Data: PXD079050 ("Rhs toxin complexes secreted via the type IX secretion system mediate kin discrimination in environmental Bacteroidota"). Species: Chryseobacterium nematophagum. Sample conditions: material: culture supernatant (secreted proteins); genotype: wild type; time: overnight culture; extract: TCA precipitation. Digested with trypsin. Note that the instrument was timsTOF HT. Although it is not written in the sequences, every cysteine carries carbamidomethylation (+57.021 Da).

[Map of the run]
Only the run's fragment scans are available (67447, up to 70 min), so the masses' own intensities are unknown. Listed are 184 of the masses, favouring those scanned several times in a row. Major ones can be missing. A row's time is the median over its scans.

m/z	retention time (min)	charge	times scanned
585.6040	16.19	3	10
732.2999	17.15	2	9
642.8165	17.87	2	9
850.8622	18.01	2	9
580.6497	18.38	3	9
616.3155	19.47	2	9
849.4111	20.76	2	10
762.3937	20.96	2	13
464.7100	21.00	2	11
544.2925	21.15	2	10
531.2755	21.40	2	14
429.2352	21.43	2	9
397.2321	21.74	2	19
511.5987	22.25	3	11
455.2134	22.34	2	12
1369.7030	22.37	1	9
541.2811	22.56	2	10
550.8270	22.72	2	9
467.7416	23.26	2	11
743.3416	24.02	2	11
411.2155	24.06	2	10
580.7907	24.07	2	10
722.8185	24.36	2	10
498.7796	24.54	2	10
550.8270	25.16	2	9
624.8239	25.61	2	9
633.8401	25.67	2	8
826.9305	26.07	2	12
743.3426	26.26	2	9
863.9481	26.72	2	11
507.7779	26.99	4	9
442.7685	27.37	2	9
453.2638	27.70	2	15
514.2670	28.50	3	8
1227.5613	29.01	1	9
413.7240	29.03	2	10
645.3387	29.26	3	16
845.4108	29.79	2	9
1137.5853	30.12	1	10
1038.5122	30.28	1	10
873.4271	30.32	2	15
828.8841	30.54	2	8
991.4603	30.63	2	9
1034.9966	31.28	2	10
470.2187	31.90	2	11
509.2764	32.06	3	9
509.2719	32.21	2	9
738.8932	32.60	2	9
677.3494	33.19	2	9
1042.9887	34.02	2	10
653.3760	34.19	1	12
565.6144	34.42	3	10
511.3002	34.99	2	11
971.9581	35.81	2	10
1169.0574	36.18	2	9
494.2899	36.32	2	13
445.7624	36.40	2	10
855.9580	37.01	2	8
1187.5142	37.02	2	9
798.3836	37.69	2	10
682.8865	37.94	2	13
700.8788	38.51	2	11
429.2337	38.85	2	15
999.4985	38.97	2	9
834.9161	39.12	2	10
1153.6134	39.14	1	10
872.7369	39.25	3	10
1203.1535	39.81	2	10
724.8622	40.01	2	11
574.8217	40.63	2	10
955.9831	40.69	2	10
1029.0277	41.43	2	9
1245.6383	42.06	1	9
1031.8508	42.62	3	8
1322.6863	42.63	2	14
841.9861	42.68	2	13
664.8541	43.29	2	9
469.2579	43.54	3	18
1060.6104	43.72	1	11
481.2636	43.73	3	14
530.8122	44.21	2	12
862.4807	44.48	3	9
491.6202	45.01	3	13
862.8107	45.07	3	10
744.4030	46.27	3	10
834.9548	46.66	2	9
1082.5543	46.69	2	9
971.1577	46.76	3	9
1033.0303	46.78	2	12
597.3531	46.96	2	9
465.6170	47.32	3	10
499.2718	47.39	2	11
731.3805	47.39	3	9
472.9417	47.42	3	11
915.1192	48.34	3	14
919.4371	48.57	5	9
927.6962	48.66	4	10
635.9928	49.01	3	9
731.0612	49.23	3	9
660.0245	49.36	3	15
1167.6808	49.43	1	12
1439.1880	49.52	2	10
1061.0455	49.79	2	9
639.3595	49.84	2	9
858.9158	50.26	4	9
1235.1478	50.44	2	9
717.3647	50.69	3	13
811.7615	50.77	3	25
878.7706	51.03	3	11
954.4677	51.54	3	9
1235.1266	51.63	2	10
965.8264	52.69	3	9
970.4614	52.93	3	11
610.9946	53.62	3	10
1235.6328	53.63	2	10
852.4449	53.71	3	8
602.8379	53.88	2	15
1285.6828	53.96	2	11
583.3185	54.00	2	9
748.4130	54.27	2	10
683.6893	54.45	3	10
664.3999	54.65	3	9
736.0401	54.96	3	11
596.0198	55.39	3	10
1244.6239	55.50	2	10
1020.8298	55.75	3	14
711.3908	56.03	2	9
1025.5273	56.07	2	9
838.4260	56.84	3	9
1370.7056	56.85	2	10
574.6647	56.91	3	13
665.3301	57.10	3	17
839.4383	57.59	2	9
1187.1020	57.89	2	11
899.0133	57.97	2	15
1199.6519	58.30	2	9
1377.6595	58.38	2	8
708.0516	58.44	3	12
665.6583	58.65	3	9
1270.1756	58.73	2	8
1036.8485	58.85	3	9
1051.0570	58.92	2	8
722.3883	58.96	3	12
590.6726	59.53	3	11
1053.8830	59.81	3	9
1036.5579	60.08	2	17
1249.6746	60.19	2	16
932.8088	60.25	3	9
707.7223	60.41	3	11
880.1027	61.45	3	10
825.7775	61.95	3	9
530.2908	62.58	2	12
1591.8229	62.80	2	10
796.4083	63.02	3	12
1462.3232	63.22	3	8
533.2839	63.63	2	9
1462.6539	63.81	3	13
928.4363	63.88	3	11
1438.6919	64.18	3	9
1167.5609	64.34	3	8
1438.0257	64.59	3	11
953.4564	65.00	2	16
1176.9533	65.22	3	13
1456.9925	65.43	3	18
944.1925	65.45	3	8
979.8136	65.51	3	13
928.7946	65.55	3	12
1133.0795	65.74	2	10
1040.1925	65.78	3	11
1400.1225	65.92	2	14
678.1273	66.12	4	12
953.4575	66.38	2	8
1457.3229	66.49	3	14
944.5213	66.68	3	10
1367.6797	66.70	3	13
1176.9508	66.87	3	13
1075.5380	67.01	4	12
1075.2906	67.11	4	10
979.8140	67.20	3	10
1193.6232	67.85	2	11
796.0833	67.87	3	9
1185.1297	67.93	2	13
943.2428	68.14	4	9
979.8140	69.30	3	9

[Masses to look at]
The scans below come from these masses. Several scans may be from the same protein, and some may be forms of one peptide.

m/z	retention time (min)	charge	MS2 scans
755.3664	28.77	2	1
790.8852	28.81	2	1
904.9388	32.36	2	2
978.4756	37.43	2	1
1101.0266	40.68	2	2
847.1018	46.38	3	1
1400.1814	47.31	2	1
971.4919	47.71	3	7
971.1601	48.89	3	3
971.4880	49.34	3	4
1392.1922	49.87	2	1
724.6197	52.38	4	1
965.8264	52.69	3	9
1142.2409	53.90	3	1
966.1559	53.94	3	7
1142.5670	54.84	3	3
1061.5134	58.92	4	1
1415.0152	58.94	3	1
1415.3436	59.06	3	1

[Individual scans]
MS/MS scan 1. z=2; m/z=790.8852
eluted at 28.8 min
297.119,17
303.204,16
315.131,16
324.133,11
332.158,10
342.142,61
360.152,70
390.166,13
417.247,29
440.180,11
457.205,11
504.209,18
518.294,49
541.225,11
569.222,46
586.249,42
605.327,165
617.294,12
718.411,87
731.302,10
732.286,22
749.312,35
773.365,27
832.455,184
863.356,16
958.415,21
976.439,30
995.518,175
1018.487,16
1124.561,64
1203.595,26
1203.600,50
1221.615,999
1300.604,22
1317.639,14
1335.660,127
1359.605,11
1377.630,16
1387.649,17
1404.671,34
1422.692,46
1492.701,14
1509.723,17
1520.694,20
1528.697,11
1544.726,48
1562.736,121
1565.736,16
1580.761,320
Ions assigned:
| m/z | ion |
|---|---|
| 303.204 | y3+ +VGK |
| 417.247 | y4+ +N |
| 518.294 | y5+ +T |
| 605.327 | y6+ +S |
| 718.411 | y7+ +L |
| 832.455 | y8+ +N |
| 995.518 | y9+ +Y |
| 1124.561 | y10+ +E |
| 1221.615 | y11+ +P |
| 1335.660 | y12+ +N |
| 1422.692 | y13+ +S |
| 1509.723 | y14+ +S |
| 360.152 | b4+ |
| 457.205 | b5+ +P |
| 586.249 | b6+ +E |
| 749.312 | b7+ +Y |
| 863.356 | b8+ +N |
| 976.439 | b9+ +L |
| 1377.630 | b13+ |
| 1203.600 | y11-H2O+ |
| 1317.639 | y12-H2O+ |
| 1404.671 | y13-H2O+ |
| 1492.701 | y14-NH3+ |
| 342.142 | b4-H2O+ |
| 440.180 | b5-NH3+ |
| 569.222 | b6-NH3+ |
| 731.302 | b7-H2O+ |
| 732.286 | b7-NH3+ |
| 332.158 | a4+ |
| 1580.761 | precursor+ |
| 390.166 | internal-PEY |
| 504.209 | internal-NPEY |
| 617.294 | internal-PEYNL |
Putative peptide: ASSNPEYNLSTNVGK, 99%

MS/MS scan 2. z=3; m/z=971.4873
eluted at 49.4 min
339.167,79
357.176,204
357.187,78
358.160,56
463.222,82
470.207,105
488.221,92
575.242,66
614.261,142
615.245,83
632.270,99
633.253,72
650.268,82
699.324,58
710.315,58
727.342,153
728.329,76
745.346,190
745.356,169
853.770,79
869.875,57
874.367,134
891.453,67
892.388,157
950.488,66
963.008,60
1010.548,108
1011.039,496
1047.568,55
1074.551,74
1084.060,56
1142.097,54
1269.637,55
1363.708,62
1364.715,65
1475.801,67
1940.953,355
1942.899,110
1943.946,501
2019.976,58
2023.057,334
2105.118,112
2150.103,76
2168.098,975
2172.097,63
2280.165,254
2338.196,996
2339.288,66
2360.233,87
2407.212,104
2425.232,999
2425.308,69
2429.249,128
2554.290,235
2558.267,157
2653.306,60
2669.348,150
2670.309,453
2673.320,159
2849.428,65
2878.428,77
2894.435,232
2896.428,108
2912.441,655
Ions assigned:
| m/z | ion |
|---|---|
| 1047.568 | y9+ |
| 1475.801 | y13+ |
| 1011.039 | y18++ |
| 2168.098 | y19+ +M(+15.99) |
| 2338.196 | y21+ +GI |
| 2425.232 | y22+ +S |
| 2670.309 | y24+ +NM |
| 357.176 | b3+ +EIN |
| 488.221 | b4+ +M |
| 575.242 | b5+ +S |
| 632.270 | b6+ +G |
| 745.356 | b7+ +I |
| 892.388 | b8+ +M(+15.99) |
| 2150.103 | y19-H2O+ |
| 2407.212 | y22-H2O+ |
| 1269.637 | y23-H2O++ |
| 2653.306 | y24-NH3+ |
| 339.167 | b3-H2O+ |
| 470.207 | b4-H2O+ |
| 614.261 | b6-H2O+ |
| 615.245 | b6-NH3+ |
| 727.342 | b7-H2O+ |
| 728.329 | b7-NH3+ |
| 874.367 | b8-H2O+ |
| 2912.441 | precursor+ |
Putative peptide: EINMSGIM(+15.99)PGN(+0.98)YIISVETQTQTVNKK, 40%; alternatively EINMSGIM(+15.99)PGNYIISVETQ(+0.98)TQTVNKK, 10%; alternatively EINMSGIM(+15.99)PGNYIISVETQTQ(+0.98)TVNKK, 10%; alternatively EINMSGIM(+15.99)PGNYIISVETQTQTVN(+0.98)KK, 10%
The fragments leave the site open.

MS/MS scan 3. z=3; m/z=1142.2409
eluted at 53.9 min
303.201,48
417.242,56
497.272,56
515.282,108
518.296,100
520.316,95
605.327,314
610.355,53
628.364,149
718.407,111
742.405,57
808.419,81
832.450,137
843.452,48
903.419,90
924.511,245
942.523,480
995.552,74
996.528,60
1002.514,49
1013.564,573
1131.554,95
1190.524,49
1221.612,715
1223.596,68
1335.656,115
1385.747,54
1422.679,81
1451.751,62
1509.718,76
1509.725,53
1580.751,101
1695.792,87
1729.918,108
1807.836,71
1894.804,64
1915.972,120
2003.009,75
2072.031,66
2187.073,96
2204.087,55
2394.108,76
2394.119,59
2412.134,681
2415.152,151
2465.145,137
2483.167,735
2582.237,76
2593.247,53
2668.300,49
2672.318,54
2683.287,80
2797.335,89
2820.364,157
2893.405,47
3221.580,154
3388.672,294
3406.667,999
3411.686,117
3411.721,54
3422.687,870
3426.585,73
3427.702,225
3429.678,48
Relative to scan 1, this peptide measures about 1843.95 Da heavier. Recurring here: scan 1's y5+, y6+, y7+, y8+, y11+, y12+, y13+ and y14+. Moved by the same mass: that scan's b4+ to 2204.087 (b22+ here), b7+ to 2593.247 (b25+ here), b9+ to 2820.364 (b27+ here), b13+ to 3221.580 (b31+ here).
Ions assigned:
| m/z | ion |
|---|---|
| 303.201 | y3+ +VGK |
| 417.242 | y4+ +N |
| 518.296 | y5+ +T |
| 605.327 | y6+ +S |
| 718.407 | y7+ +L |
| 832.450 | y8+ +N |
| 1221.612 | y11+ +PEY |
| 1335.656 | y12+ +N |
| 1422.679 | y13+ +S |
| 1509.718 | y14+ +S |
| 1580.751 | y15+ +A |
| 1695.792 | y16+ +D |
| 2412.134 | y23+ |
| 2483.167 | y24+ +A |
| 2582.237 | y25+ +V |
| 2683.287 | y26+ +T |
| 2797.335 | y27+ +N |
| 515.282 | b5+ |
| 628.364 | b6+ +L |
| 742.405 | b7+ +N |
| 843.452 | b8+ +T |
| 942.523 | b9+ +V |
| 1013.564 | b10+ +A |
| 1729.918 | b17+ |
| 1915.972 | b19+ +DA |
| 2003.009 | b20+ +S |
| 2204.087 | b22+ +SN |
| 2593.247 | b25+ +PEY |
| 2820.364 | b27+ +NL |
| 3221.580 | b31+ |
| 2394.119 | y23-H2O+ |
| 2465.145 | y24-H2O+ |
| 2893.405 | y28-NH3+ |
| 497.272 | b5-H2O+ |
| 610.355 | b6-H2O+ |
| 924.511 | b9-H2O+ |
| 995.552 | b10-H2O+ |
| 996.528 | b10-NH3+ |
| 1451.751 | b15-H2O+ |
| 2072.031 | b21-H2O+ |
| 2187.073 | b22-NH3+ |
Putative peptide: ISNSILNTVAPNSSAFIDASSNPEYNLSTNVGK, 99%

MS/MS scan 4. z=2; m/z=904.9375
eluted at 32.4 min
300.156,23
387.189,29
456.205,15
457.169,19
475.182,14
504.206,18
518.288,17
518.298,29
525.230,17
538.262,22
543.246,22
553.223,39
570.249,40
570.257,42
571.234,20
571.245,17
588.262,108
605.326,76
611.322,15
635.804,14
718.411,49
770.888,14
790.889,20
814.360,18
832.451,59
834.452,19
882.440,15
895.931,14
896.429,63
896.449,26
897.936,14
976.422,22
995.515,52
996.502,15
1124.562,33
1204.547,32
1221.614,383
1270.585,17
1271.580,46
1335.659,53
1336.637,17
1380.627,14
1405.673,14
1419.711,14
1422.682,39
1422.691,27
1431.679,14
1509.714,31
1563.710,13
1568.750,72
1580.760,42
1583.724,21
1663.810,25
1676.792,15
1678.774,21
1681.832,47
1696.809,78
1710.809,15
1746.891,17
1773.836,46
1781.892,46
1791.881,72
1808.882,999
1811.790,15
Relative to scan 1, this peptide measures about 228.10 Da heavier. The peaks in common include scan 1's y7+, y8+, y9+, y10+, y11+, y12+, y13+ and y14+. Moved by the same mass: that scan's b4+ to 588.262 (b6+ here), b6+ to 814.360 (b8+ here), b9+ to 1204.547 (b11+ here).
Ions assigned:
| m/z | ion |
|---|---|
| 518.298 | y5+ |
| 605.326 | y6+ +S |
| 718.411 | y7+ +L |
| 832.451 | y8+ +N |
| 995.515 | y9+ +Y |
| 1124.562 | y10+ +E |
| 1221.614 | y11+ +P |
| 1335.659 | y12+ +N |
| 1422.682 | y13+ +S |
| 1509.714 | y14+ +S |
| 1580.760 | y15+ +A |
| 790.889 | y15++ |
| 300.156 | b3+ +IDA |
| 387.189 | b4+ +S |
| 588.262 | b6+ +SN |
| 814.360 | b8+ +PE |
| 1204.547 | b11+ +YNL |
| 1405.673 | y13-NH3+ |
| 1563.710 | y15-NH3+ |
| 1678.774 | y16-NH3+ |
| 456.205 | b5-H2O+ |
| 570.249 | b6-H2O+ |
| 571.234 | b6-NH3+ |
| 895.931 | precursor-H2O++ |
| 896.429 | precursor-NH3++ |
| 504.206 | internal-NPEY |
Putative peptide: IDASSNPEYNLSTNVGK, 99%

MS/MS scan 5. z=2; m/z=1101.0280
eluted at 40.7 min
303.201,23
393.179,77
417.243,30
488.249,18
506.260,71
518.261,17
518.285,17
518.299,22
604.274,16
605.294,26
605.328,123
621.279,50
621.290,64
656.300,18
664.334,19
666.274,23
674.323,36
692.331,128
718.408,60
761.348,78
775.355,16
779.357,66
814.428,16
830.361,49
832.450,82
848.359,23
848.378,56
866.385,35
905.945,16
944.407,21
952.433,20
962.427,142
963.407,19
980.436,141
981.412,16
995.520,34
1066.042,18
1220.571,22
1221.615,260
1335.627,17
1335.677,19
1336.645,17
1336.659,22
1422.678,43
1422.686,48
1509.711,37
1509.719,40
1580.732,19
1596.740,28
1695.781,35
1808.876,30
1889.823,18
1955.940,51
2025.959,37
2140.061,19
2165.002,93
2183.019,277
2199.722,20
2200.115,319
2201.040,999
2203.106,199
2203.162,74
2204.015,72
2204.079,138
Relative to scan 4, this peptide measures about 392.18 Da heavier. Shared peaks include that scan's y7+, y8+, y9+, y11+, y12+, y13+, y14+ and y15+. Shifted by that mass: scan 4's b3+ to 692.331 (b7+ here), b4+ to 779.357 (b8+ here), b6+ to 980.436 (b10+ here), b11+ to 1596.740 (b15+ here).
Ions assigned:
| m/z | ion |
|---|---|
| 303.201 | y3+ +VGK |
| 417.243 | y4+ +N |
| 518.299 | y5+ +T |
| 605.328 | y6+ +S |
| 718.408 | y7+ +L |
| 832.450 | y8+ +N |
| 995.520 | y9+ +Y |
| 1221.615 | y11+ +PE |
| 1335.677 | y12+ +N |
| 1422.686 | y13+ +S |
| 1509.719 | y14+ +S |
| 1580.732 | y15+ +A |
| 1695.781 | y16+ +D |
| 848.378 | y16++ |
| 1808.876 | y17+ +I |
| 1955.940 | y18+ +F |
| 393.179 | b4+ |
| 506.260 | b5+ +I |
| 621.290 | b6+ +D |
| 692.331 | b7+ +A |
| 779.357 | b8+ +S |
| 866.385 | b9+ +S |
| 980.436 | b10+ +N |
| 1596.740 | b15+ |
| 814.428 | y8-H2O+ |
| 488.249 | b5-H2O+ |
| 674.323 | b7-H2O+ |
| 761.348 | b8-H2O+ |
| 962.427 | b10-H2O+ |
| 963.407 | b10-NH3+ |
| 664.334 | a7+ |
| 952.433 | a10+ |
| 2201.040 | precursor+ |
Putative peptide: SSAFIDASSNPEYNLSTNVGK, 99%

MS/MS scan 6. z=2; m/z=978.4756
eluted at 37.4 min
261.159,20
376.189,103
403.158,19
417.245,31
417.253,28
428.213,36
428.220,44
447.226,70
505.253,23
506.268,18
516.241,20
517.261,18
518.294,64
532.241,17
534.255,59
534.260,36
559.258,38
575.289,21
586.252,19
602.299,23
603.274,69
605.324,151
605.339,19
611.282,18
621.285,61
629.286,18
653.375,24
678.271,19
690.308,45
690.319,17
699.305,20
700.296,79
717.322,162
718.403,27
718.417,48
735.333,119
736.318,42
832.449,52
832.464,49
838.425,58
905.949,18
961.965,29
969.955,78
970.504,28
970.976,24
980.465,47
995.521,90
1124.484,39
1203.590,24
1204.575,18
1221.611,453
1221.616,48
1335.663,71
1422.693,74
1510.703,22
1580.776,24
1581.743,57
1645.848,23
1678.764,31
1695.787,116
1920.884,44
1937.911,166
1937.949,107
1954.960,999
Compared with scan 4, the neutral mass is about 147.08 Da heavier. The peaks in common include that scan's y6+, y7+, y8+, y9+, y11+, y12+, y13+ and y15+. Shifted by that mass: that scan's b3+ to 447.226 (b4+ here), b4+ to 534.255 (b5+ here), b6+ to 735.333 (b7+ here).
Ions assigned:
| m/z | ion |
|---|---|
| 417.245 | y4+ |
| 518.294 | y5+ +T |
| 605.324 | y6+ +S |
| 718.403 | y7+ +L |
| 832.449 | y8+ +N |
| 995.521 | y9+ +Y |
| 1221.611 | y11+ +PE |
| 1335.663 | y12+ +N |
| 1422.693 | y13+ +S |
| 1580.776 | y15+ +AS |
| 1695.787 | y16+ +D |
| 261.159 | b2+ +FI |
| 376.189 | b3+ +D |
| 447.226 | b4+ +A |
| 534.255 | b5+ +S |
| 621.285 | b6+ +S |
| 735.333 | b7+ +N |
| 1124.484 | b10+ +PEY |
| 1203.590 | y11-H2O+ |
| 1204.575 | y11-NH3+ |
| 602.299 | y11-H2O++ |
| 1678.764 | y16-NH3+ |
| 516.241 | b5-H2O+ |
| 603.274 | b6-H2O+ |
| 717.322 | b7-H2O+ |
| 969.955 | precursor-NH3++ |
Putative peptide: FIDASSNPEYNLSTNVGK, 99%

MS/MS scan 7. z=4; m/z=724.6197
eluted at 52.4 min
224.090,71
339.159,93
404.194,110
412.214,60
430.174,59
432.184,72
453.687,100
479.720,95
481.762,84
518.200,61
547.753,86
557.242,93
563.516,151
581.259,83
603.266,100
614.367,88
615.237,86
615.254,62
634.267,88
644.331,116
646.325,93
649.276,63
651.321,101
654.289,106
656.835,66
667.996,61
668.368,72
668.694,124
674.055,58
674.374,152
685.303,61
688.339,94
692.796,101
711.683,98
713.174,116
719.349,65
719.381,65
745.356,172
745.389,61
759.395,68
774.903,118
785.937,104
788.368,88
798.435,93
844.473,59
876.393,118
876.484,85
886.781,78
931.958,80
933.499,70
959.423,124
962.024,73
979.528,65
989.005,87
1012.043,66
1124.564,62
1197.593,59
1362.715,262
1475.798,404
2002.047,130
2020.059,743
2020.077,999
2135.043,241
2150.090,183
Ions assigned:
| m/z | ion |
|---|---|
| 1362.715 | y12+ |
| 1475.798 | y13+ +I |
| 876.484 | y15++ +YI |
| 933.499 | y16++ +N |
| 962.024 | y17++ +G |
| 2020.077 | y18+ +P |
| 745.356 | b7+ |
| 876.393 | b8+ +M |
| 785.937 | y14-H2O++ |
| 2002.047 | y18-H2O+ |
| 557.242 | b5-H2O+ |
| 615.237 | b6-NH3+ |
| 432.184 | internal-PGNY |
Putative peptide: EINMSGIMPGNYIISVETQTQTVNKK, 90%

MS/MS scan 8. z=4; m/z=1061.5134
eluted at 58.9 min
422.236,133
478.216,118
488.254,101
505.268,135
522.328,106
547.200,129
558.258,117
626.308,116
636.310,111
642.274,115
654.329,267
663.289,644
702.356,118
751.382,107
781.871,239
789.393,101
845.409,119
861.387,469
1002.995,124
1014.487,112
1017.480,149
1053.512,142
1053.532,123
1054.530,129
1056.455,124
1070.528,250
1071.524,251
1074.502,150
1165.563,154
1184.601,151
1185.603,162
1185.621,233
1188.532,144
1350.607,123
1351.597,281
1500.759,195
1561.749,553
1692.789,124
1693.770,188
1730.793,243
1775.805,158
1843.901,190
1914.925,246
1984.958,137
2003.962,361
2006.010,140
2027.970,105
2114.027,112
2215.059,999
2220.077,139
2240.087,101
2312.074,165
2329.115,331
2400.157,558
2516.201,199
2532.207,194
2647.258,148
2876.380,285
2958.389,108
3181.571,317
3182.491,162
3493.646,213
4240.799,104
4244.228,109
Ions assigned:
| m/z | ion |
|---|---|
| 702.356 | y6+ |
| 789.393 | y7+ +S |
| 1017.480 | y9+ +NN |
| 1074.502 | y10+ +G |
| 1188.532 | y11+ +N |
| 1351.597 | y12+ +Y |
| 1561.749 | y14+ +PL |
| 1692.789 | y15+ +M |
| 2003.962 | y18+ +PIT |
| 2215.059 | y20+ +PN |
| 2329.115 | y21+ +N |
| 2400.157 | y22+ +A |
| 2958.389 | y27+ |
| 478.216 | b3+ +YQW |
| 663.289 | b5+ +GQ |
| 861.387 | b7+ +PT |
| 1071.524 | b9+ +PL |
| 1184.601 | b10+ +I |
| 1500.759 | b13+ +TQS |
| 1730.793 | b15+ +DD |
| 1843.901 | b16+ +I |
| 1914.925 | b17+ +A |
| 2240.087 | b20+ +NPN |
| 1775.805 | y16-H2O+ |
| 2312.074 | y21-NH3+ |
| 1053.512 | b9-H2O+ |
| 488.254 | internal-PLYN |
| 522.328 | internal-PTPLI |
| 654.329 | internal-PNPITM |
| 1185.603 | b10+ isotope |
Putative peptide: YQWGQPTPLITQSDDIANPNPITMPLYNGNNSWNSPAK, 99%

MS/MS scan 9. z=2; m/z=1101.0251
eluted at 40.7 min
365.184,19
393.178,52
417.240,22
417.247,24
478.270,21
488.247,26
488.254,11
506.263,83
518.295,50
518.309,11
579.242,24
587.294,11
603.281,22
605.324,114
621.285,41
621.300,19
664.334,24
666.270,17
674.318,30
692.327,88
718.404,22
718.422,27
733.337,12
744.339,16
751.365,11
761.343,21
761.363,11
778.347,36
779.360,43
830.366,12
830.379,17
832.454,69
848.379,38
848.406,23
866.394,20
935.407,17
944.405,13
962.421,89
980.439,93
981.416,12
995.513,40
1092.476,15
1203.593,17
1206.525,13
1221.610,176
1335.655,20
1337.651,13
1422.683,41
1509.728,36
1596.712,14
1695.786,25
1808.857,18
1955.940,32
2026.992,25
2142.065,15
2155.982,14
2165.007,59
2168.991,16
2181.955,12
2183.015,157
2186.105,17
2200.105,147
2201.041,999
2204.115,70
Same precursor as scan 5 and at about the same time. The peaks in common include that scan's y9+, y11+, y12+, y13+, y14+, y16+, y17+ and y18+.
Ions assigned:
| m/z | ion |
|---|---|
| 417.247 | y4+ |
| 518.295 | y5+ +T |
| 605.324 | y6+ +S |
| 718.404 | y7+ +L |
| 832.454 | y8+ +N |
| 995.513 | y9+ +Y |
| 1221.610 | y11+ +PE |
| 1335.655 | y12+ +N |
| 1422.683 | y13+ +S |
| 1509.728 | y14+ +S |
| 1695.786 | y16+ +DA |
| 848.406 | y16++ |
| 1808.857 | y17+ +I |
| 1955.940 | y18+ +F |
| 2026.992 | y19+ +A |
| 393.178 | b4+ |
| 506.263 | b5+ +I |
| 621.285 | b6+ +D |
| 692.327 | b7+ +A |
| 779.360 | b8+ +S |
| 866.394 | b9+ +S |
| 980.439 | b10+ +N |
| 1206.525 | b12+ +PE |
| 1596.712 | b15+ +YNL |
| 1203.593 | y11-H2O+ |
| 488.254 | b5-H2O+ |
| 603.281 | b6-H2O+ |
| 674.318 | b7-H2O+ |
| 761.343 | b8-H2O+ |
| 848.379 | b9-H2O+ |
| 962.421 | b10-H2O+ |
| 365.184 | a4+ |
| 478.270 | a5+ |
| 664.334 | a7+ |
| 751.365 | a8+ |
| 2201.041 | precursor+ |
Putative peptide: SSAFIDASSNPEYNLSTNVGK, 99%

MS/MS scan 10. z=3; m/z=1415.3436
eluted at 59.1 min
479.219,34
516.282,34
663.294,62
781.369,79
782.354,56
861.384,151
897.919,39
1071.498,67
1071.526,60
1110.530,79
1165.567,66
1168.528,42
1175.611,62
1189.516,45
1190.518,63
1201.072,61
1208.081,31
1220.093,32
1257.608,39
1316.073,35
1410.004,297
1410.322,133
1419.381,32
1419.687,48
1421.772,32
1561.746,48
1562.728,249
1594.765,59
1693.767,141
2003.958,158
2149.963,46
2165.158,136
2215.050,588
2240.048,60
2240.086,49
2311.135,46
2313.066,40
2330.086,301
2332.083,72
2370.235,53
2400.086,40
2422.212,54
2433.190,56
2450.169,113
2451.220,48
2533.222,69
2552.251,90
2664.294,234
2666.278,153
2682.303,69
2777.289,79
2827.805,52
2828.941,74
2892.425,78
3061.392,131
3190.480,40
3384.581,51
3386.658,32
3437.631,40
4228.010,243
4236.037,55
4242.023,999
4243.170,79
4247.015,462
Compared with scan 8, the neutral mass is about 0.98 Da heavier. The peaks in common include that scan's b5+, b7+, b9+ and b20+. Moved by the same mass: that scan's y11+ to 1189.516, y14+ to 1562.728, y15+ to 1693.767, y21+ to 2330.086.
Ions assigned:
| m/z | ion |
|---|---|
| 516.282 | y5+ |
| 1189.516 | y11+ |
| 1562.728 | y14+ +PLY |
| 1693.767 | y15+ +M |
| 897.919 | y16++ +T |
| 2330.086 | y21+ |
| 1165.567 | y21++ |
| 1201.072 | y22++ +A |
| 1257.608 | y23++ +I |
| 663.294 | b5+ |
| 861.384 | b7+ +PT |
| 1071.526 | b9+ +PL |
| 2240.048 | b20+ |
| 2450.169 | b22+ +PI |
| 2682.303 | b24+ +TM |
| 2892.425 | b26+ +PL |
| 2313.066 | y21-NH3+ |
| 2433.190 | b22-NH3+ |
| 2533.222 | b23-H2O+ |
| 2664.294 | b24-H2O+ |
| 3437.631 | b31-H2O+ |
| 2422.212 | a22+ |
| 1190.518 | y11+ isotope |
Putative peptide: YQWGQPTPLITQSDDIANPNPITMPLYN(+0.98)GNNSWNSPAK, 65%; alternatively YQWGQPTPLITQSDDIANPNPITMPLYNGN(+0.98)NSWNSPAK, 10%; alternatively YQWGQPTPLITQSDDIANPNPITMPLYNGNN(+0.98)SWNSPAK, 10%
The fragments leave the site open.

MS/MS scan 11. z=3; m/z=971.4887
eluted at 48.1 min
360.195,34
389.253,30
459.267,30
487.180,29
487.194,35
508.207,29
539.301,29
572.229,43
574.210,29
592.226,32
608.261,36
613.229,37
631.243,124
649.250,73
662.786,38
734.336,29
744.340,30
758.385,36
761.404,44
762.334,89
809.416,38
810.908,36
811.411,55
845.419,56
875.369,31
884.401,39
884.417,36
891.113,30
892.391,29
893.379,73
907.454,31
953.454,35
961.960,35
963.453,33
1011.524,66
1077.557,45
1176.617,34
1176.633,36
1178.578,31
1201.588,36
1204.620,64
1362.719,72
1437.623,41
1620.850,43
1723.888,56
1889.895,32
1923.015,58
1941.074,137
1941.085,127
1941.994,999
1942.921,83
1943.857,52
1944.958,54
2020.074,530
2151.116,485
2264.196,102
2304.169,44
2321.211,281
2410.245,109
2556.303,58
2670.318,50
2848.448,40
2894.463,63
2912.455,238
Relative to scan 7, the neutral mass is about 16.99 Da heavier. Recurring here: that scan's y12+ and y18+. Shifted by that mass: that scan's b7+ to 762.334, b8+ to 893.379.
Ions assigned:
| m/z | ion |
|---|---|
| 389.253 | y3+ +NKK |
| 1176.617 | y10+ |
| 1362.719 | y12+ +SV |
| 1923.015 | y17+ |
| 2020.074 | y18+ +P |
| 2151.116 | y19+ +M |
| 2264.196 | y20+ +I |
| 2321.211 | y21+ +G |
| 1204.620 | y22++ +S |
| 2670.318 | y24+ +N(+0.98)M(+15.99) |
| 592.226 | b5+ |
| 649.250 | b6+ +G |
| 762.334 | b7+ +I |
| 893.379 | b8+ +M |
| 1437.623 | b13+ |
| 2304.169 | y21-NH3+ |
| 487.180 | b4-H2O+ |
| 574.210 | b5-H2O+ |
| 631.243 | b6-H2O+ |
| 875.369 | b8-H2O+ |
| 734.336 | a7+ |
| 2912.455 | precursor+ |
Putative peptide: EIN(+0.98)M(+15.99)SGIMPGNYIISVETQTQTVNKK, 85%

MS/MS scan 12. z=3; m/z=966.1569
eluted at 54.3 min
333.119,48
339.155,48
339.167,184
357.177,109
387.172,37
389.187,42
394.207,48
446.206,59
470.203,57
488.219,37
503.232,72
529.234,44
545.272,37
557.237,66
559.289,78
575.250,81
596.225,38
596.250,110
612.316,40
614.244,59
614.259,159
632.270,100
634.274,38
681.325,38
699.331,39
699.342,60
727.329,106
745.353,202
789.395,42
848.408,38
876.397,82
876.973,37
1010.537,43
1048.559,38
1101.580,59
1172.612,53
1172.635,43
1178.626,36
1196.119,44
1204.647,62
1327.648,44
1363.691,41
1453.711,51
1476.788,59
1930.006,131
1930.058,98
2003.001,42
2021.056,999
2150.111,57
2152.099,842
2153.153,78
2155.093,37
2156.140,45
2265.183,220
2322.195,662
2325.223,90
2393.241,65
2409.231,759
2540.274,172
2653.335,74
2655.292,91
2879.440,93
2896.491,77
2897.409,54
Ions assigned:
| m/z | ion |
|---|---|
| 1048.559 | y9+ |
| 1363.691 | y12+ +SVE |
| 1476.788 | y13+ +I |
| 876.973 | y15++ +YI |
| 2021.056 | y18+ +PGN |
| 2152.099 | y19+ +M |
| 2265.183 | y20+ +I |
| 2322.195 | y21+ +G |
| 2409.231 | y22+ +S |
| 2540.274 | y23+ +M |
| 1327.648 | y24++ +N |
| 357.177 | b3+ +EIN |
| 488.219 | b4+ +M |
| 575.250 | b5+ +S |
| 632.270 | b6+ +G |
| 745.353 | b7+ +I |
| 876.397 | b8+ +M |
| 1196.119 | y22-H2O++ |
| 339.167 | b3-H2O+ |
| 470.203 | b4-H2O+ |
| 557.237 | b5-H2O+ |
| 614.259 | b6-H2O+ |
| 389.187 | internal-MSGI |
| 446.206 | internal-INMS |
| 545.272 | internal-PGNYI |
Putative peptide: EINMSGIMPGNYIISVETQ(+0.98)TQTVNKK, 30%; alternatively EINMSGIMPGNYIISVETQTQ(+0.98)TVNKK, 30%; alternatively EINMSGIMPGNYIISVETQTQTVN(+0.98)KK, 25%
The fragments leave the site open.

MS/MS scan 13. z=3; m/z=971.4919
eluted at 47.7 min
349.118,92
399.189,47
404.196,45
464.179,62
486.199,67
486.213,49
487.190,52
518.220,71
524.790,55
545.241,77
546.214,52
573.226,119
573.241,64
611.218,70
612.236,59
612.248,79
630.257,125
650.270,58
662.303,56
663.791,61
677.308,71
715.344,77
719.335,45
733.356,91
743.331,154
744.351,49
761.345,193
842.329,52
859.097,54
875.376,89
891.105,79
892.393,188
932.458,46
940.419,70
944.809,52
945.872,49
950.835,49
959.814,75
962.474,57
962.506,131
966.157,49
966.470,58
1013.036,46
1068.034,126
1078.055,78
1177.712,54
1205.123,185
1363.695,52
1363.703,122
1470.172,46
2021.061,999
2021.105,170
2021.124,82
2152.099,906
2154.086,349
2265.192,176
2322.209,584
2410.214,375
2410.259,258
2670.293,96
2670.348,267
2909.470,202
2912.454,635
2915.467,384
Ions assigned:
| m/z | ion |
|---|---|
| 524.790 | y9++ |
| 1363.703 | y12+ +SVE |
| 962.506 | y17++ |
| 2021.061 | y18+ +P |
| 2152.099 | y19+ +M |
| 2265.192 | y20+ +I |
| 2322.209 | y21+ +G |
| 1205.123 | y22++ +S |
| 761.345 | b7+ |
| 892.393 | b8+ +M |
| 1068.034 | y19-NH3++ |
| 486.199 | b4-H2O+ |
| 487.190 | b4-NH3+ |
| 573.241 | b5-H2O+ |
| 630.257 | b6-H2O+ |
| 733.356 | a7+ |
| 2912.454 | precursor+ |
| 349.118 | internal-NM(+15.99)S |
Putative peptide: EINM(+15.99)SGIMPGNYIISVETQ(+0.98)TQTVNKK, 30%; alternatively EINM(+15.99)SGIMPGNYIISVETQTQ(+0.98)TVNKK, 30%; alternatively EINM(+15.99)SGIMPGNYIISVETQTQTVN(+0.98)KK, 25%
The fragments leave the site open.

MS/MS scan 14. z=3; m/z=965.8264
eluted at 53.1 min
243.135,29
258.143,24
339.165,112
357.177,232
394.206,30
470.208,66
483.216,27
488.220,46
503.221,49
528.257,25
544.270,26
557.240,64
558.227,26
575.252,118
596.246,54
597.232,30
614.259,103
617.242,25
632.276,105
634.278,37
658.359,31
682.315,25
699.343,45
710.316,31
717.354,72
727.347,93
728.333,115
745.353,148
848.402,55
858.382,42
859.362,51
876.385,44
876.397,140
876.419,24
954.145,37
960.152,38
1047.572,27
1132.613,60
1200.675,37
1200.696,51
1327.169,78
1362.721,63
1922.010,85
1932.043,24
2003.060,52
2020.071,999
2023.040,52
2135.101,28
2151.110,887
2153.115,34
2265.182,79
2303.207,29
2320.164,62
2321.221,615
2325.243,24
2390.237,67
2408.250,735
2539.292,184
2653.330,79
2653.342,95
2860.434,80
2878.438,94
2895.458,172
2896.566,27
Same neutral mass as scan 7, at another charge. Shared peaks include scan 7's b7+, b8+, y12+ and y18+.
Ions assigned:
| m/z | ion |
|---|---|
| 1047.572 | y9+ |
| 1362.721 | y12+ +SVE |
| 2020.071 | y18+ |
| 2151.110 | y19+ +M |
| 1132.613 | y20++ +I |
| 2321.221 | y21+ +G |
| 2408.250 | y22+ +S |
| 2539.292 | y23+ +M |
| 2653.330 | y24+ +N |
| 1327.169 | y24++ |
| 243.135 | b2+ +EI |
| 357.177 | b3+ +N |
| 488.220 | b4+ +M |
| 575.252 | b5+ +S |
| 632.276 | b6+ +G |
| 745.353 | b7+ +I |
| 876.397 | b8+ +M |
| 2003.060 | y18-NH3+ |
| 2303.207 | y21-H2O+ |
| 2390.237 | y22-H2O+ |
| 339.165 | b3-H2O+ |
| 470.208 | b4-H2O+ |
| 557.240 | b5-H2O+ |
| 558.227 | b5-NH3+ |
| 614.259 | b6-H2O+ |
| 727.347 | b7-H2O+ |
| 728.333 | b7-NH3+ |
| 858.382 | b8-H2O+ |
| 859.362 | b8-NH3+ |
| 848.402 | a8+ |
| 960.152 | precursor-NH3+++ |
| 2895.458 | precursor+ |
| 258.143 | internal-SGI |
| 658.359 | internal-PGNYII |
Putative peptide: EINMSGIMPGNYIISVETQTQTVNKK, 90%

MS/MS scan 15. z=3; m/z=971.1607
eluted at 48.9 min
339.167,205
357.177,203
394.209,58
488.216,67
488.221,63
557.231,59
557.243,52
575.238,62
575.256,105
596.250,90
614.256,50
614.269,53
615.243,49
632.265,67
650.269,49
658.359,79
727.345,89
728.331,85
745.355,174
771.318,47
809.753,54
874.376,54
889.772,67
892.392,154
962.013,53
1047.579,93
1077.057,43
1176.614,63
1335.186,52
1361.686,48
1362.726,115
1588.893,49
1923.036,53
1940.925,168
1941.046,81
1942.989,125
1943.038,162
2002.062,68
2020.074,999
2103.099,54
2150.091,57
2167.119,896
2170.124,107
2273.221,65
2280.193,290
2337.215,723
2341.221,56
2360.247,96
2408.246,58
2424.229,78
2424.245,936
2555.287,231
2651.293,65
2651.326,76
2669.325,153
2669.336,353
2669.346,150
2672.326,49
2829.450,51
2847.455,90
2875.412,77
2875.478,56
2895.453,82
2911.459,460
Relative to scan 11, the neutral mass is about 0.98 Da lighter. Recurring here: that scan's y10+, y12+, y17+ and y18+. Moved by the same mass: scan 11's b8+ to 892.392, y24+ to 2669.325.
Ions assigned:
| m/z | ion |
|---|---|
| 1047.579 | y9+ |
| 1176.614 | y10+ +E |
| 1362.726 | y12+ +SV |
| 1588.893 | y14+ +II |
| 1923.036 | y17+ +GNY |
| 962.013 | y17++ |
| 2020.074 | y18+ +P |
| 2167.119 | y19+ +M(+15.99) |
| 2280.193 | y20+ +I |
| 2337.215 | y21+ +G |
| 2424.245 | y22+ +S |
| 2555.287 | y23+ +M |
| 2669.325 | y24+ +N |
| 357.177 | b3+ +EIN |
| 488.216 | b4+ +M |
| 575.256 | b5+ +S |
| 632.265 | b6+ +G |
| 745.355 | b7+ +I |
| 892.392 | b8+ +M(+15.99) |
| 2002.062 | y18-H2O+ |
| 2103.099 | y19-CH4SO+ |
| 2150.091 | y19-NH3+ |
| 2273.221 | y21-CH4SO+ |
| 2360.247 | y22-CH4SO+ |
| 2651.326 | y24-H2O+ |
| 339.167 | b3-H2O+ |
| 557.243 | b5-H2O+ |
| 614.256 | b6-H2O+ |
| 615.243 | b6-NH3+ |
| 727.345 | b7-H2O+ |
| 728.331 | b7-NH3+ |
| 874.376 | b8-H2O+ |
| 2911.459 | precursor+ |
| 658.359 | internal-PGNYII |
Putative peptide: EINMSGIM(+15.99)PGNYIISVETQTQTVNKK, 90%

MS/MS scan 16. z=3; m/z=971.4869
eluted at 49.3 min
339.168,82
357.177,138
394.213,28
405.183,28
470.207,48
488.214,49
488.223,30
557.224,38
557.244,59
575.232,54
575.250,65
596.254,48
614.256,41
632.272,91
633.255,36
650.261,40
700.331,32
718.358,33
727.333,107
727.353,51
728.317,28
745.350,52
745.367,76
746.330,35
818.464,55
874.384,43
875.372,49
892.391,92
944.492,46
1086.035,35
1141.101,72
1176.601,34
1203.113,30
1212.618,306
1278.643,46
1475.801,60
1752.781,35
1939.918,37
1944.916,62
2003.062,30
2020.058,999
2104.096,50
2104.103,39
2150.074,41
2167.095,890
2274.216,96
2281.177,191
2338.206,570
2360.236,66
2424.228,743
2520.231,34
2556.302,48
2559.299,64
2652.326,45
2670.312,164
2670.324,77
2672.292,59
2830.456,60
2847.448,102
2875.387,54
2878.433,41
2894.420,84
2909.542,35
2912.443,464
Ions assigned:
| m/z | ion |
|---|---|
| 818.464 | y7+ |
| 1176.601 | y10+ +ETQ |
| 1475.801 | y13+ +ISV |
| 2020.058 | y18+ |
| 2167.095 | y19+ +M(+15.99) |
| 2424.228 | y22+ +SGI |
| 1212.618 | y22++ |
| 357.177 | b3+ +EIN |
| 488.214 | b4+ +M |
| 575.250 | b5+ +S |
| 632.272 | b6+ +G |
| 745.350 | b7+ +I |
| 892.391 | b8+ +M(+15.99) |
| 2003.062 | y18-NH3+ |
| 2150.074 | y19-NH3+ |
| 2360.236 | y22-CH4SO+ |
| 2652.326 | y24-NH3+ |
| 339.168 | b3-H2O+ |
| 470.207 | b4-H2O+ |
| 557.244 | b5-H2O+ |
| 614.256 | b6-H2O+ |
| 727.353 | b7-H2O+ |
| 728.317 | b7-NH3+ |
| 874.384 | b8-H2O+ |
| 875.372 | b8-NH3+ |
Putative peptide: EINMSGIM(+15.99)PGNYIISVETQTQTVNKK at M+1, 65%; alternatively EINMSGIM(+15.99)PGN(+0.98)YIISVETQTQTVNKK, 20%
A deamidated peptide is hard to tell from a heavier isotope of the unmodified one.

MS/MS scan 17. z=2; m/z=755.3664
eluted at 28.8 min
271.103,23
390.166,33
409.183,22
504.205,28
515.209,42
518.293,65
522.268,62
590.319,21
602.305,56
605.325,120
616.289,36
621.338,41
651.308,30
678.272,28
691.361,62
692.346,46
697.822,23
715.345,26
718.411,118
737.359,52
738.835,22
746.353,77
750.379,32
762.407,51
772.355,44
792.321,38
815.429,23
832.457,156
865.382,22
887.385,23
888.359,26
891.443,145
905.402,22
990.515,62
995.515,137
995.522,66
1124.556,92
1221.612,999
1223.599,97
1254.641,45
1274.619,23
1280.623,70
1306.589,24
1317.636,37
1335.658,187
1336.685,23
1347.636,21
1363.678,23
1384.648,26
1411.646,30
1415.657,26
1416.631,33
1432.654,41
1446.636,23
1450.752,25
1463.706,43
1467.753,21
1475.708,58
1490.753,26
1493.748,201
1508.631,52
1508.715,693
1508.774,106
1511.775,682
Relative to scan 1, this peptide measures about 71.04 Da lighter. Recurring here: scan 1's y5+, y6+, y7+, y8+, y9+, y10+, y11+ and y12+. Shifted by that mass: scan 1's b6+ to 515.209 (b5+ here), b7+ to 678.272 (b6+ here), b8+ to 792.321 (b7+ here), b9+ to 905.402 (b8+ here), b13+ to 1306.589 (b12+ here).
Ions assigned:
| m/z | ion |
|---|---|
| 518.293 | y5+ |
| 605.325 | y6+ +S |
| 718.411 | y7+ +L |
| 832.457 | y8+ +N |
| 995.515 | y9+ +Y |
| 1124.556 | y10+ +E |
| 1221.612 | y11+ +P |
| 1335.658 | y12+ +N |
| 515.209 | b5+ |
| 678.272 | b6+ +Y |
| 792.321 | b7+ +N |
| 905.402 | b8+ +L |
| 1306.589 | b12+ |
| 815.429 | y8-NH3+ |
| 602.305 | y11-H2O++ |
| 1317.636 | y12-H2O+ |
| 271.103 | b3-H2O+ |
| 887.385 | b8-H2O+ |
| 746.353 | precursor-H2O++ |
| 390.166 | internal-PEY |
| 504.205 | internal-NPEY |
Putative peptide: SSNPEYNLSTNVGK, 99%

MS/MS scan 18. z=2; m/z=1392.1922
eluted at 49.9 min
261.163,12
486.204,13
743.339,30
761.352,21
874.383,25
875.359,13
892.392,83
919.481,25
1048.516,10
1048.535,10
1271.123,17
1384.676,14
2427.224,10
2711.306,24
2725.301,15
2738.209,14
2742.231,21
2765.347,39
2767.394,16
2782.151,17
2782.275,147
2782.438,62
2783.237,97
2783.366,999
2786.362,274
Relative to scan 15, this peptide measures about 128.09 Da lighter. Shared peaks include that scan's b8+. Shifted by that mass: that scan's y9+ to 919.481 (y8+ here), y10+ to 1048.535 (y9+ here), y23+ to 2427.224 (y22+ here).
Ions assigned:
| m/z | ion |
|---|---|
| 919.481 | y8+ |
| 1048.535 | y9+ +E |
| 2427.224 | y22+ |
| 1271.123 | y23++ +N |
| 761.352 | b7+ |
| 892.392 | b8+ +M |
| 486.204 | b4-H2O+ |
| 743.339 | b7-H2O+ |
| 874.383 | b8-H2O+ |
| 875.359 | b8-NH3+ |
| 2783.366 | precursor+ |
Putative peptide: EINM(+15.99)SGIMPGNYIISVETQTQTVNK, 90%

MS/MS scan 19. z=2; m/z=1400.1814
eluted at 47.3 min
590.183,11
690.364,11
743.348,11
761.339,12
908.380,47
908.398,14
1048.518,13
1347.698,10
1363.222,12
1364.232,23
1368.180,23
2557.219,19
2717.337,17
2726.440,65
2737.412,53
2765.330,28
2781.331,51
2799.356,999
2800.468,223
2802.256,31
Relative to scan 18, the neutral mass is about 15.98 Da heavier. Recurring here: that scan's b7+ and y9+. Shifted by that mass: that scan's b8+ to 908.380.
Ions assigned:
| m/z | ion |
|---|---|
| 690.364 | y6+ |
| 1048.518 | y9+ +ETQ |
| 1347.698 | y12+ +ISV |
| 2557.219 | y23+ |
| 761.339 | b7+ |
| 908.380 | b8+ +M(+15.99) |
Putative peptide: EINM(+15.99)SGIM(+15.99)PGNYIISVETQTQTVNK, 60%

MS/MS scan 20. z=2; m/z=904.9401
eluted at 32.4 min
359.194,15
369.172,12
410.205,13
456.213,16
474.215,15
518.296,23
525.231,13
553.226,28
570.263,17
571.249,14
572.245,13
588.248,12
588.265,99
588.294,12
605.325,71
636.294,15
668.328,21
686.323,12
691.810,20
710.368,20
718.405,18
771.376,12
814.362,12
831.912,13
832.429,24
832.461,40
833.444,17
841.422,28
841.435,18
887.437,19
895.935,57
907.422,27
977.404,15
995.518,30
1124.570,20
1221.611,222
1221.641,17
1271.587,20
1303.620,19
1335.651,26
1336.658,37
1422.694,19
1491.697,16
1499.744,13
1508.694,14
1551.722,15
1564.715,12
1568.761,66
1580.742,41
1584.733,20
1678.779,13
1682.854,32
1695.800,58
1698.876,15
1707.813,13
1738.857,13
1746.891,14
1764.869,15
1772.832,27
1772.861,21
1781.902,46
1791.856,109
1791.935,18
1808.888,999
The same precursor as scan 4 and at about the same time. The peaks in common include scan 4's y7+, y8+, y9+, y10+, y11+, y12+, y13+ and y15+.
Ions assigned:
| m/z | ion |
|---|---|
| 518.296 | y5+ |
| 605.325 | y6+ +S |
| 718.405 | y7+ +L |
| 832.461 | y8+ +N |
| 995.518 | y9+ +Y |
| 1124.570 | y10+ +E |
| 1221.611 | y11+ +P |
| 1335.651 | y12+ +N |
| 668.328 | y12++ |
| 1422.694 | y13+ +S |
| 1580.742 | y15+ +AS |
| 1695.800 | y16+ +D |
| 474.215 | b5+ |
| 588.265 | b6+ +N |
| 814.362 | b8+ +PE |
| 977.404 | b9+ +Y |
| 588.294 | y6-NH3+ |
| 1491.697 | y14-H2O+ |
| 1678.779 | y16-NH3+ |
| 369.172 | b4-H2O+ |
| 456.213 | b5-H2O+ |
| 570.263 | b6-H2O+ |
| 895.935 | precursor-H2O++ |
| 1336.658 | y12+ isotope |
Putative peptide: IDASSNPEYNLSTNVGK, 99%

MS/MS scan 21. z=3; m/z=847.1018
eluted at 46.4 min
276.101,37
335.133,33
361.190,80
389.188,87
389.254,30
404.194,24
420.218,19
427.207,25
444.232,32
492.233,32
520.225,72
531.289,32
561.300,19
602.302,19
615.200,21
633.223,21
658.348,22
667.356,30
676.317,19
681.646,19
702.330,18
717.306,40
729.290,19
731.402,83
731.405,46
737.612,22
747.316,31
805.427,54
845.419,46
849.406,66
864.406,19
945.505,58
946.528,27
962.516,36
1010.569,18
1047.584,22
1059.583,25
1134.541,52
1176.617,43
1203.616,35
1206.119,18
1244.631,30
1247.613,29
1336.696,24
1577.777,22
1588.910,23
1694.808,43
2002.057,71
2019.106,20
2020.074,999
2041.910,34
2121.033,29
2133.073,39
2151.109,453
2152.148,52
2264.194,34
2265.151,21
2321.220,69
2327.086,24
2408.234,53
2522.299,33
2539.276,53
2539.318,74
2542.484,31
Compared with scan 7, this peptide measures about 356.17 Da lighter. Recurring here: that scan's y18+. Moved by the same mass: scan 7's b7+ to 389.188 (b4+ here), b8+ to 520.225 (b5+ here).
Ions assigned:
| m/z | ion |
|---|---|
| 389.254 | y3+ +NKK |
| 946.528 | y8+ |
| 1047.584 | y9+ +T |
| 1176.617 | y10+ +E |
| 1588.910 | y14+ |
| 2020.074 | y18+ |
| 2151.109 | y19+ +M |
| 2264.194 | y20+ +I |
| 2321.220 | y21+ +G |
| 2408.234 | y22+ +S |
| 276.101 | b3+ +MSG |
| 389.188 | b4+ +I |
| 520.225 | b5+ +M |
| 2002.057 | y18-H2O+ |
| 2133.073 | b20-H2O+ |
| 361.190 | a4+ |
| 492.233 | a5+ |
| 2539.276 | precursor+ |
| 335.133 | internal-GNY |
Putative peptide: MSGIMPGNYIISVETQTQTVNKK, 90%

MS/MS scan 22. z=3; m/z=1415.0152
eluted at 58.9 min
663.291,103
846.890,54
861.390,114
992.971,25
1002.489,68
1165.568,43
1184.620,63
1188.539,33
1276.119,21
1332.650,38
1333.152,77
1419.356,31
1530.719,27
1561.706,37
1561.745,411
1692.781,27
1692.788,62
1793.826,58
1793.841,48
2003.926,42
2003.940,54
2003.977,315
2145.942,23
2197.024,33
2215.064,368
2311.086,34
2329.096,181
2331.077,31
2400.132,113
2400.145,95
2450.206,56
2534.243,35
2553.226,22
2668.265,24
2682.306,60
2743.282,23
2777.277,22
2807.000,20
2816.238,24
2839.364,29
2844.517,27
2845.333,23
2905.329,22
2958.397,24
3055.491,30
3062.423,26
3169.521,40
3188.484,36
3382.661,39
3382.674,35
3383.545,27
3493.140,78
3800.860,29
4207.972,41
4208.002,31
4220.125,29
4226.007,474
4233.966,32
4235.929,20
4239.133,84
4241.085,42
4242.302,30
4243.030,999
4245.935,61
The same neutral mass as scan 8, in a different charge state and at about the same time. The peaks in common include that scan's y11+, y14+, y15+, y18+, y20+, y21+, y22+ and y27+.
Ions assigned:
| m/z | ion |
|---|---|
| 1188.539 | y11+ |
| 1561.745 | y14+ +PLY |
| 1692.781 | y15+ +M |
| 846.890 | y15++ |
| 1793.826 | y16+ +T |
| 2003.977 | y18+ +PI |
| 1002.489 | y18++ |
| 2215.064 | y20+ +PN |
| 2329.096 | y21+ +N |
| 2400.145 | y22+ +A |
| 2743.282 | y25+ +DDI |
| 2958.397 | y27+ +QS |
| 3382.661 | y31+ |
| 663.291 | b5+ |
| 861.390 | b7+ +PT |
| 1184.620 | b10+ +PLI |
| 2450.206 | b22+ |
| 2682.306 | b24+ +TM |
| 3055.491 | b27+ +PLY |
| 3169.521 | b28+ +N |
| 2311.086 | y21-H2O+ |
| 2534.243 | b23-NH3+ |
| 4243.030 | precursor+ |
Putative peptide: YQWGQPTPLITQSDDIANPNPITMPLYNGNNSWNSPAK, 90%

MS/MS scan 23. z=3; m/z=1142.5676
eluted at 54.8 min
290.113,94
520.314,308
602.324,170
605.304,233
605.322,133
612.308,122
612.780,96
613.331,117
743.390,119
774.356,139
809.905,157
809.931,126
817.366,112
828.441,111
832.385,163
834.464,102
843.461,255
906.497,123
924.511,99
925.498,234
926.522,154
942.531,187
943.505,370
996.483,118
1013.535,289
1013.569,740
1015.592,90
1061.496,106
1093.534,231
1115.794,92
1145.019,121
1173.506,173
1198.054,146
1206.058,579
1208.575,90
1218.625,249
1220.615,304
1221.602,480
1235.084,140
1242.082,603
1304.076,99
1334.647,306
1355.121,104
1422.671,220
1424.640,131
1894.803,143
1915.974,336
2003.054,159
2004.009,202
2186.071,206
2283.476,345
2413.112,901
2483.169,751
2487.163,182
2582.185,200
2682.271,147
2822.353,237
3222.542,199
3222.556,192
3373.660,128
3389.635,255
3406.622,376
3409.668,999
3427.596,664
Ions assigned:
| m/z | ion |
|---|---|
| 605.322 | y6+ |
| 1221.602 | y11+ |
| 1422.671 | y13+ +SN |
| 2483.169 | y24+ |
| 1242.082 | y24++ |
| 843.461 | b8+ |
| 942.531 | b9+ +V |
| 1013.569 | b10+ +A |
| 1915.974 | b19+ |
| 1198.054 | y23-NH3++ |
| 924.511 | b9-H2O+ |
| 925.498 | b9-NH3+ |
| 2186.071 | b22-H2O+ |
| 2413.112 | b24-NH3+ |
Putative peptide: ISNSILNTVAPNSSAFIDASSNPEYNLSTNVGK at M+1, 30%; alternatively ISNSILNTVAPN(+0.98)SSAFIDASSNPEYNLSTNVGK, 5%

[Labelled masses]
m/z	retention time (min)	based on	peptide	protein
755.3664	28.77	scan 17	SSNPEYNLSTNVGK	Fibrobacter succinogenes major paralogous domain-containing protein (A0A3M7LC58)
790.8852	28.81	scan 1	ASSNPEYNLSTNVGK	Fibrobacter succinogenes major paralogous domain-containing protein (A0A3M7LC58)
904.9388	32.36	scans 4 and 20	IDASSNPEYNLSTNVGK	Fibrobacter succinogenes major paralogous domain-containing protein (A0A3M7LC58)
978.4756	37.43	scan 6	FIDASSNPEYNLSTNVGK	Fibrobacter succinogenes major paralogous domain-containing protein (A0A3M7LC58)
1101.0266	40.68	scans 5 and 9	SSAFIDASSNPEYNLSTNVGK	Fibrobacter succinogenes major paralogous domain-containing protein (A0A3M7LC58)
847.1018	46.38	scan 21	MSGIMPGNYIISVETQTQTVNKK	T9SS C-terminal target domain-containing protein (A0A3M7L6A9)
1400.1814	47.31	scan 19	EINM(+15.99)SGIM(+15.99)PGNYIISVETQTQTVNK (uncertain)	T9SS C-terminal target domain-containing protein (A0A3M7L6A9), if the peptide is right
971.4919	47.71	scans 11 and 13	EIN(+0.98)M(+15.99)SGIMPGNYIISVETQTQTVNKK	T9SS C-terminal target domain-containing protein (A0A3M7L6A9)
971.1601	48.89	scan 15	EINMSGIM(+15.99)PGNYIISVETQTQTVNKK	T9SS C-terminal target domain-containing protein (A0A3M7L6A9)
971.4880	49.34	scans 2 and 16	EINMSGIM(+15.99)PGNYIISVETQTQTVNKK at M+1 (uncertain)	T9SS C-terminal target domain-containing protein (A0A3M7L6A9)
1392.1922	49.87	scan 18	EINM(+15.99)SGIMPGNYIISVETQTQTVNK	T9SS C-terminal target domain-containing protein (A0A3M7L6A9)
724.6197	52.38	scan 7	EINMSGIMPGNYIISVETQTQTVNKK	T9SS C-terminal target domain-containing protein (A0A3M7L6A9)
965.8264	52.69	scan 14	EINMSGIMPGNYIISVETQTQTVNKK	T9SS C-terminal target domain-containing protein (A0A3M7L6A9)
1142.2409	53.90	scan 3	ISNSILNTVAPNSSAFIDASSNPEYNLSTNVGK	Fibrobacter succinogenes major paralogous domain-containing protein (A0A3M7LC58)
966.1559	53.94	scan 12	EINMSGIMPGNYIISVETQ(+0.98)TQTVNKK (site uncertain)	T9SS C-terminal target domain-containing protein (A0A3M7L6A9)
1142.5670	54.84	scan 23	ISNSILNTVAPNSSAFIDASSNPEYNLSTNVGK at M+1 (only a guess)	Fibrobacter succinogenes major paralogous domain-containing protein (A0A3M7LC58), if the peptide is right
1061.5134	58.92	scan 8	YQWGQPTPLITQSDDIANPNPITMPLYNGNNSWNSPAK	Fibrobacter succinogenes major paralogous domain-containing protein (A0A3M7LC58)
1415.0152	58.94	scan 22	YQWGQPTPLITQSDDIANPNPITMPLYNGNNSWNSPAK	Fibrobacter succinogenes major paralogous domain-containing protein (A0A3M7LC58)
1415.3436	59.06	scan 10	YQWGQPTPLITQSDDIANPNPITMPLYN(+0.98)GNNSWNSPAK (site uncertain)	Fibrobacter succinogenes major paralogous domain-containing protein (A0A3M7LC58)

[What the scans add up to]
- Scans 1, 3, 4, 5, 6, 8, 9, 10, 17, 20 and 22: 7 peptides of Fibrobacter succinogenes major paralogous domain-containing protein (D1632_15975, A0A3M7LC58). These scans cover residues 29-61 and 401-438 of its 554 residues. Scan 23 may belong here too.
- Scans 7, 11, 12, 13, 14, 15, 16, 18 and 21: 3 peptides of T9SS C-terminal target domain-containing protein (D1632_17680, A0A3M7L6A9). These scans cover residues 251-276 of its 280 residues. Scans 2 and 19 may belong here too.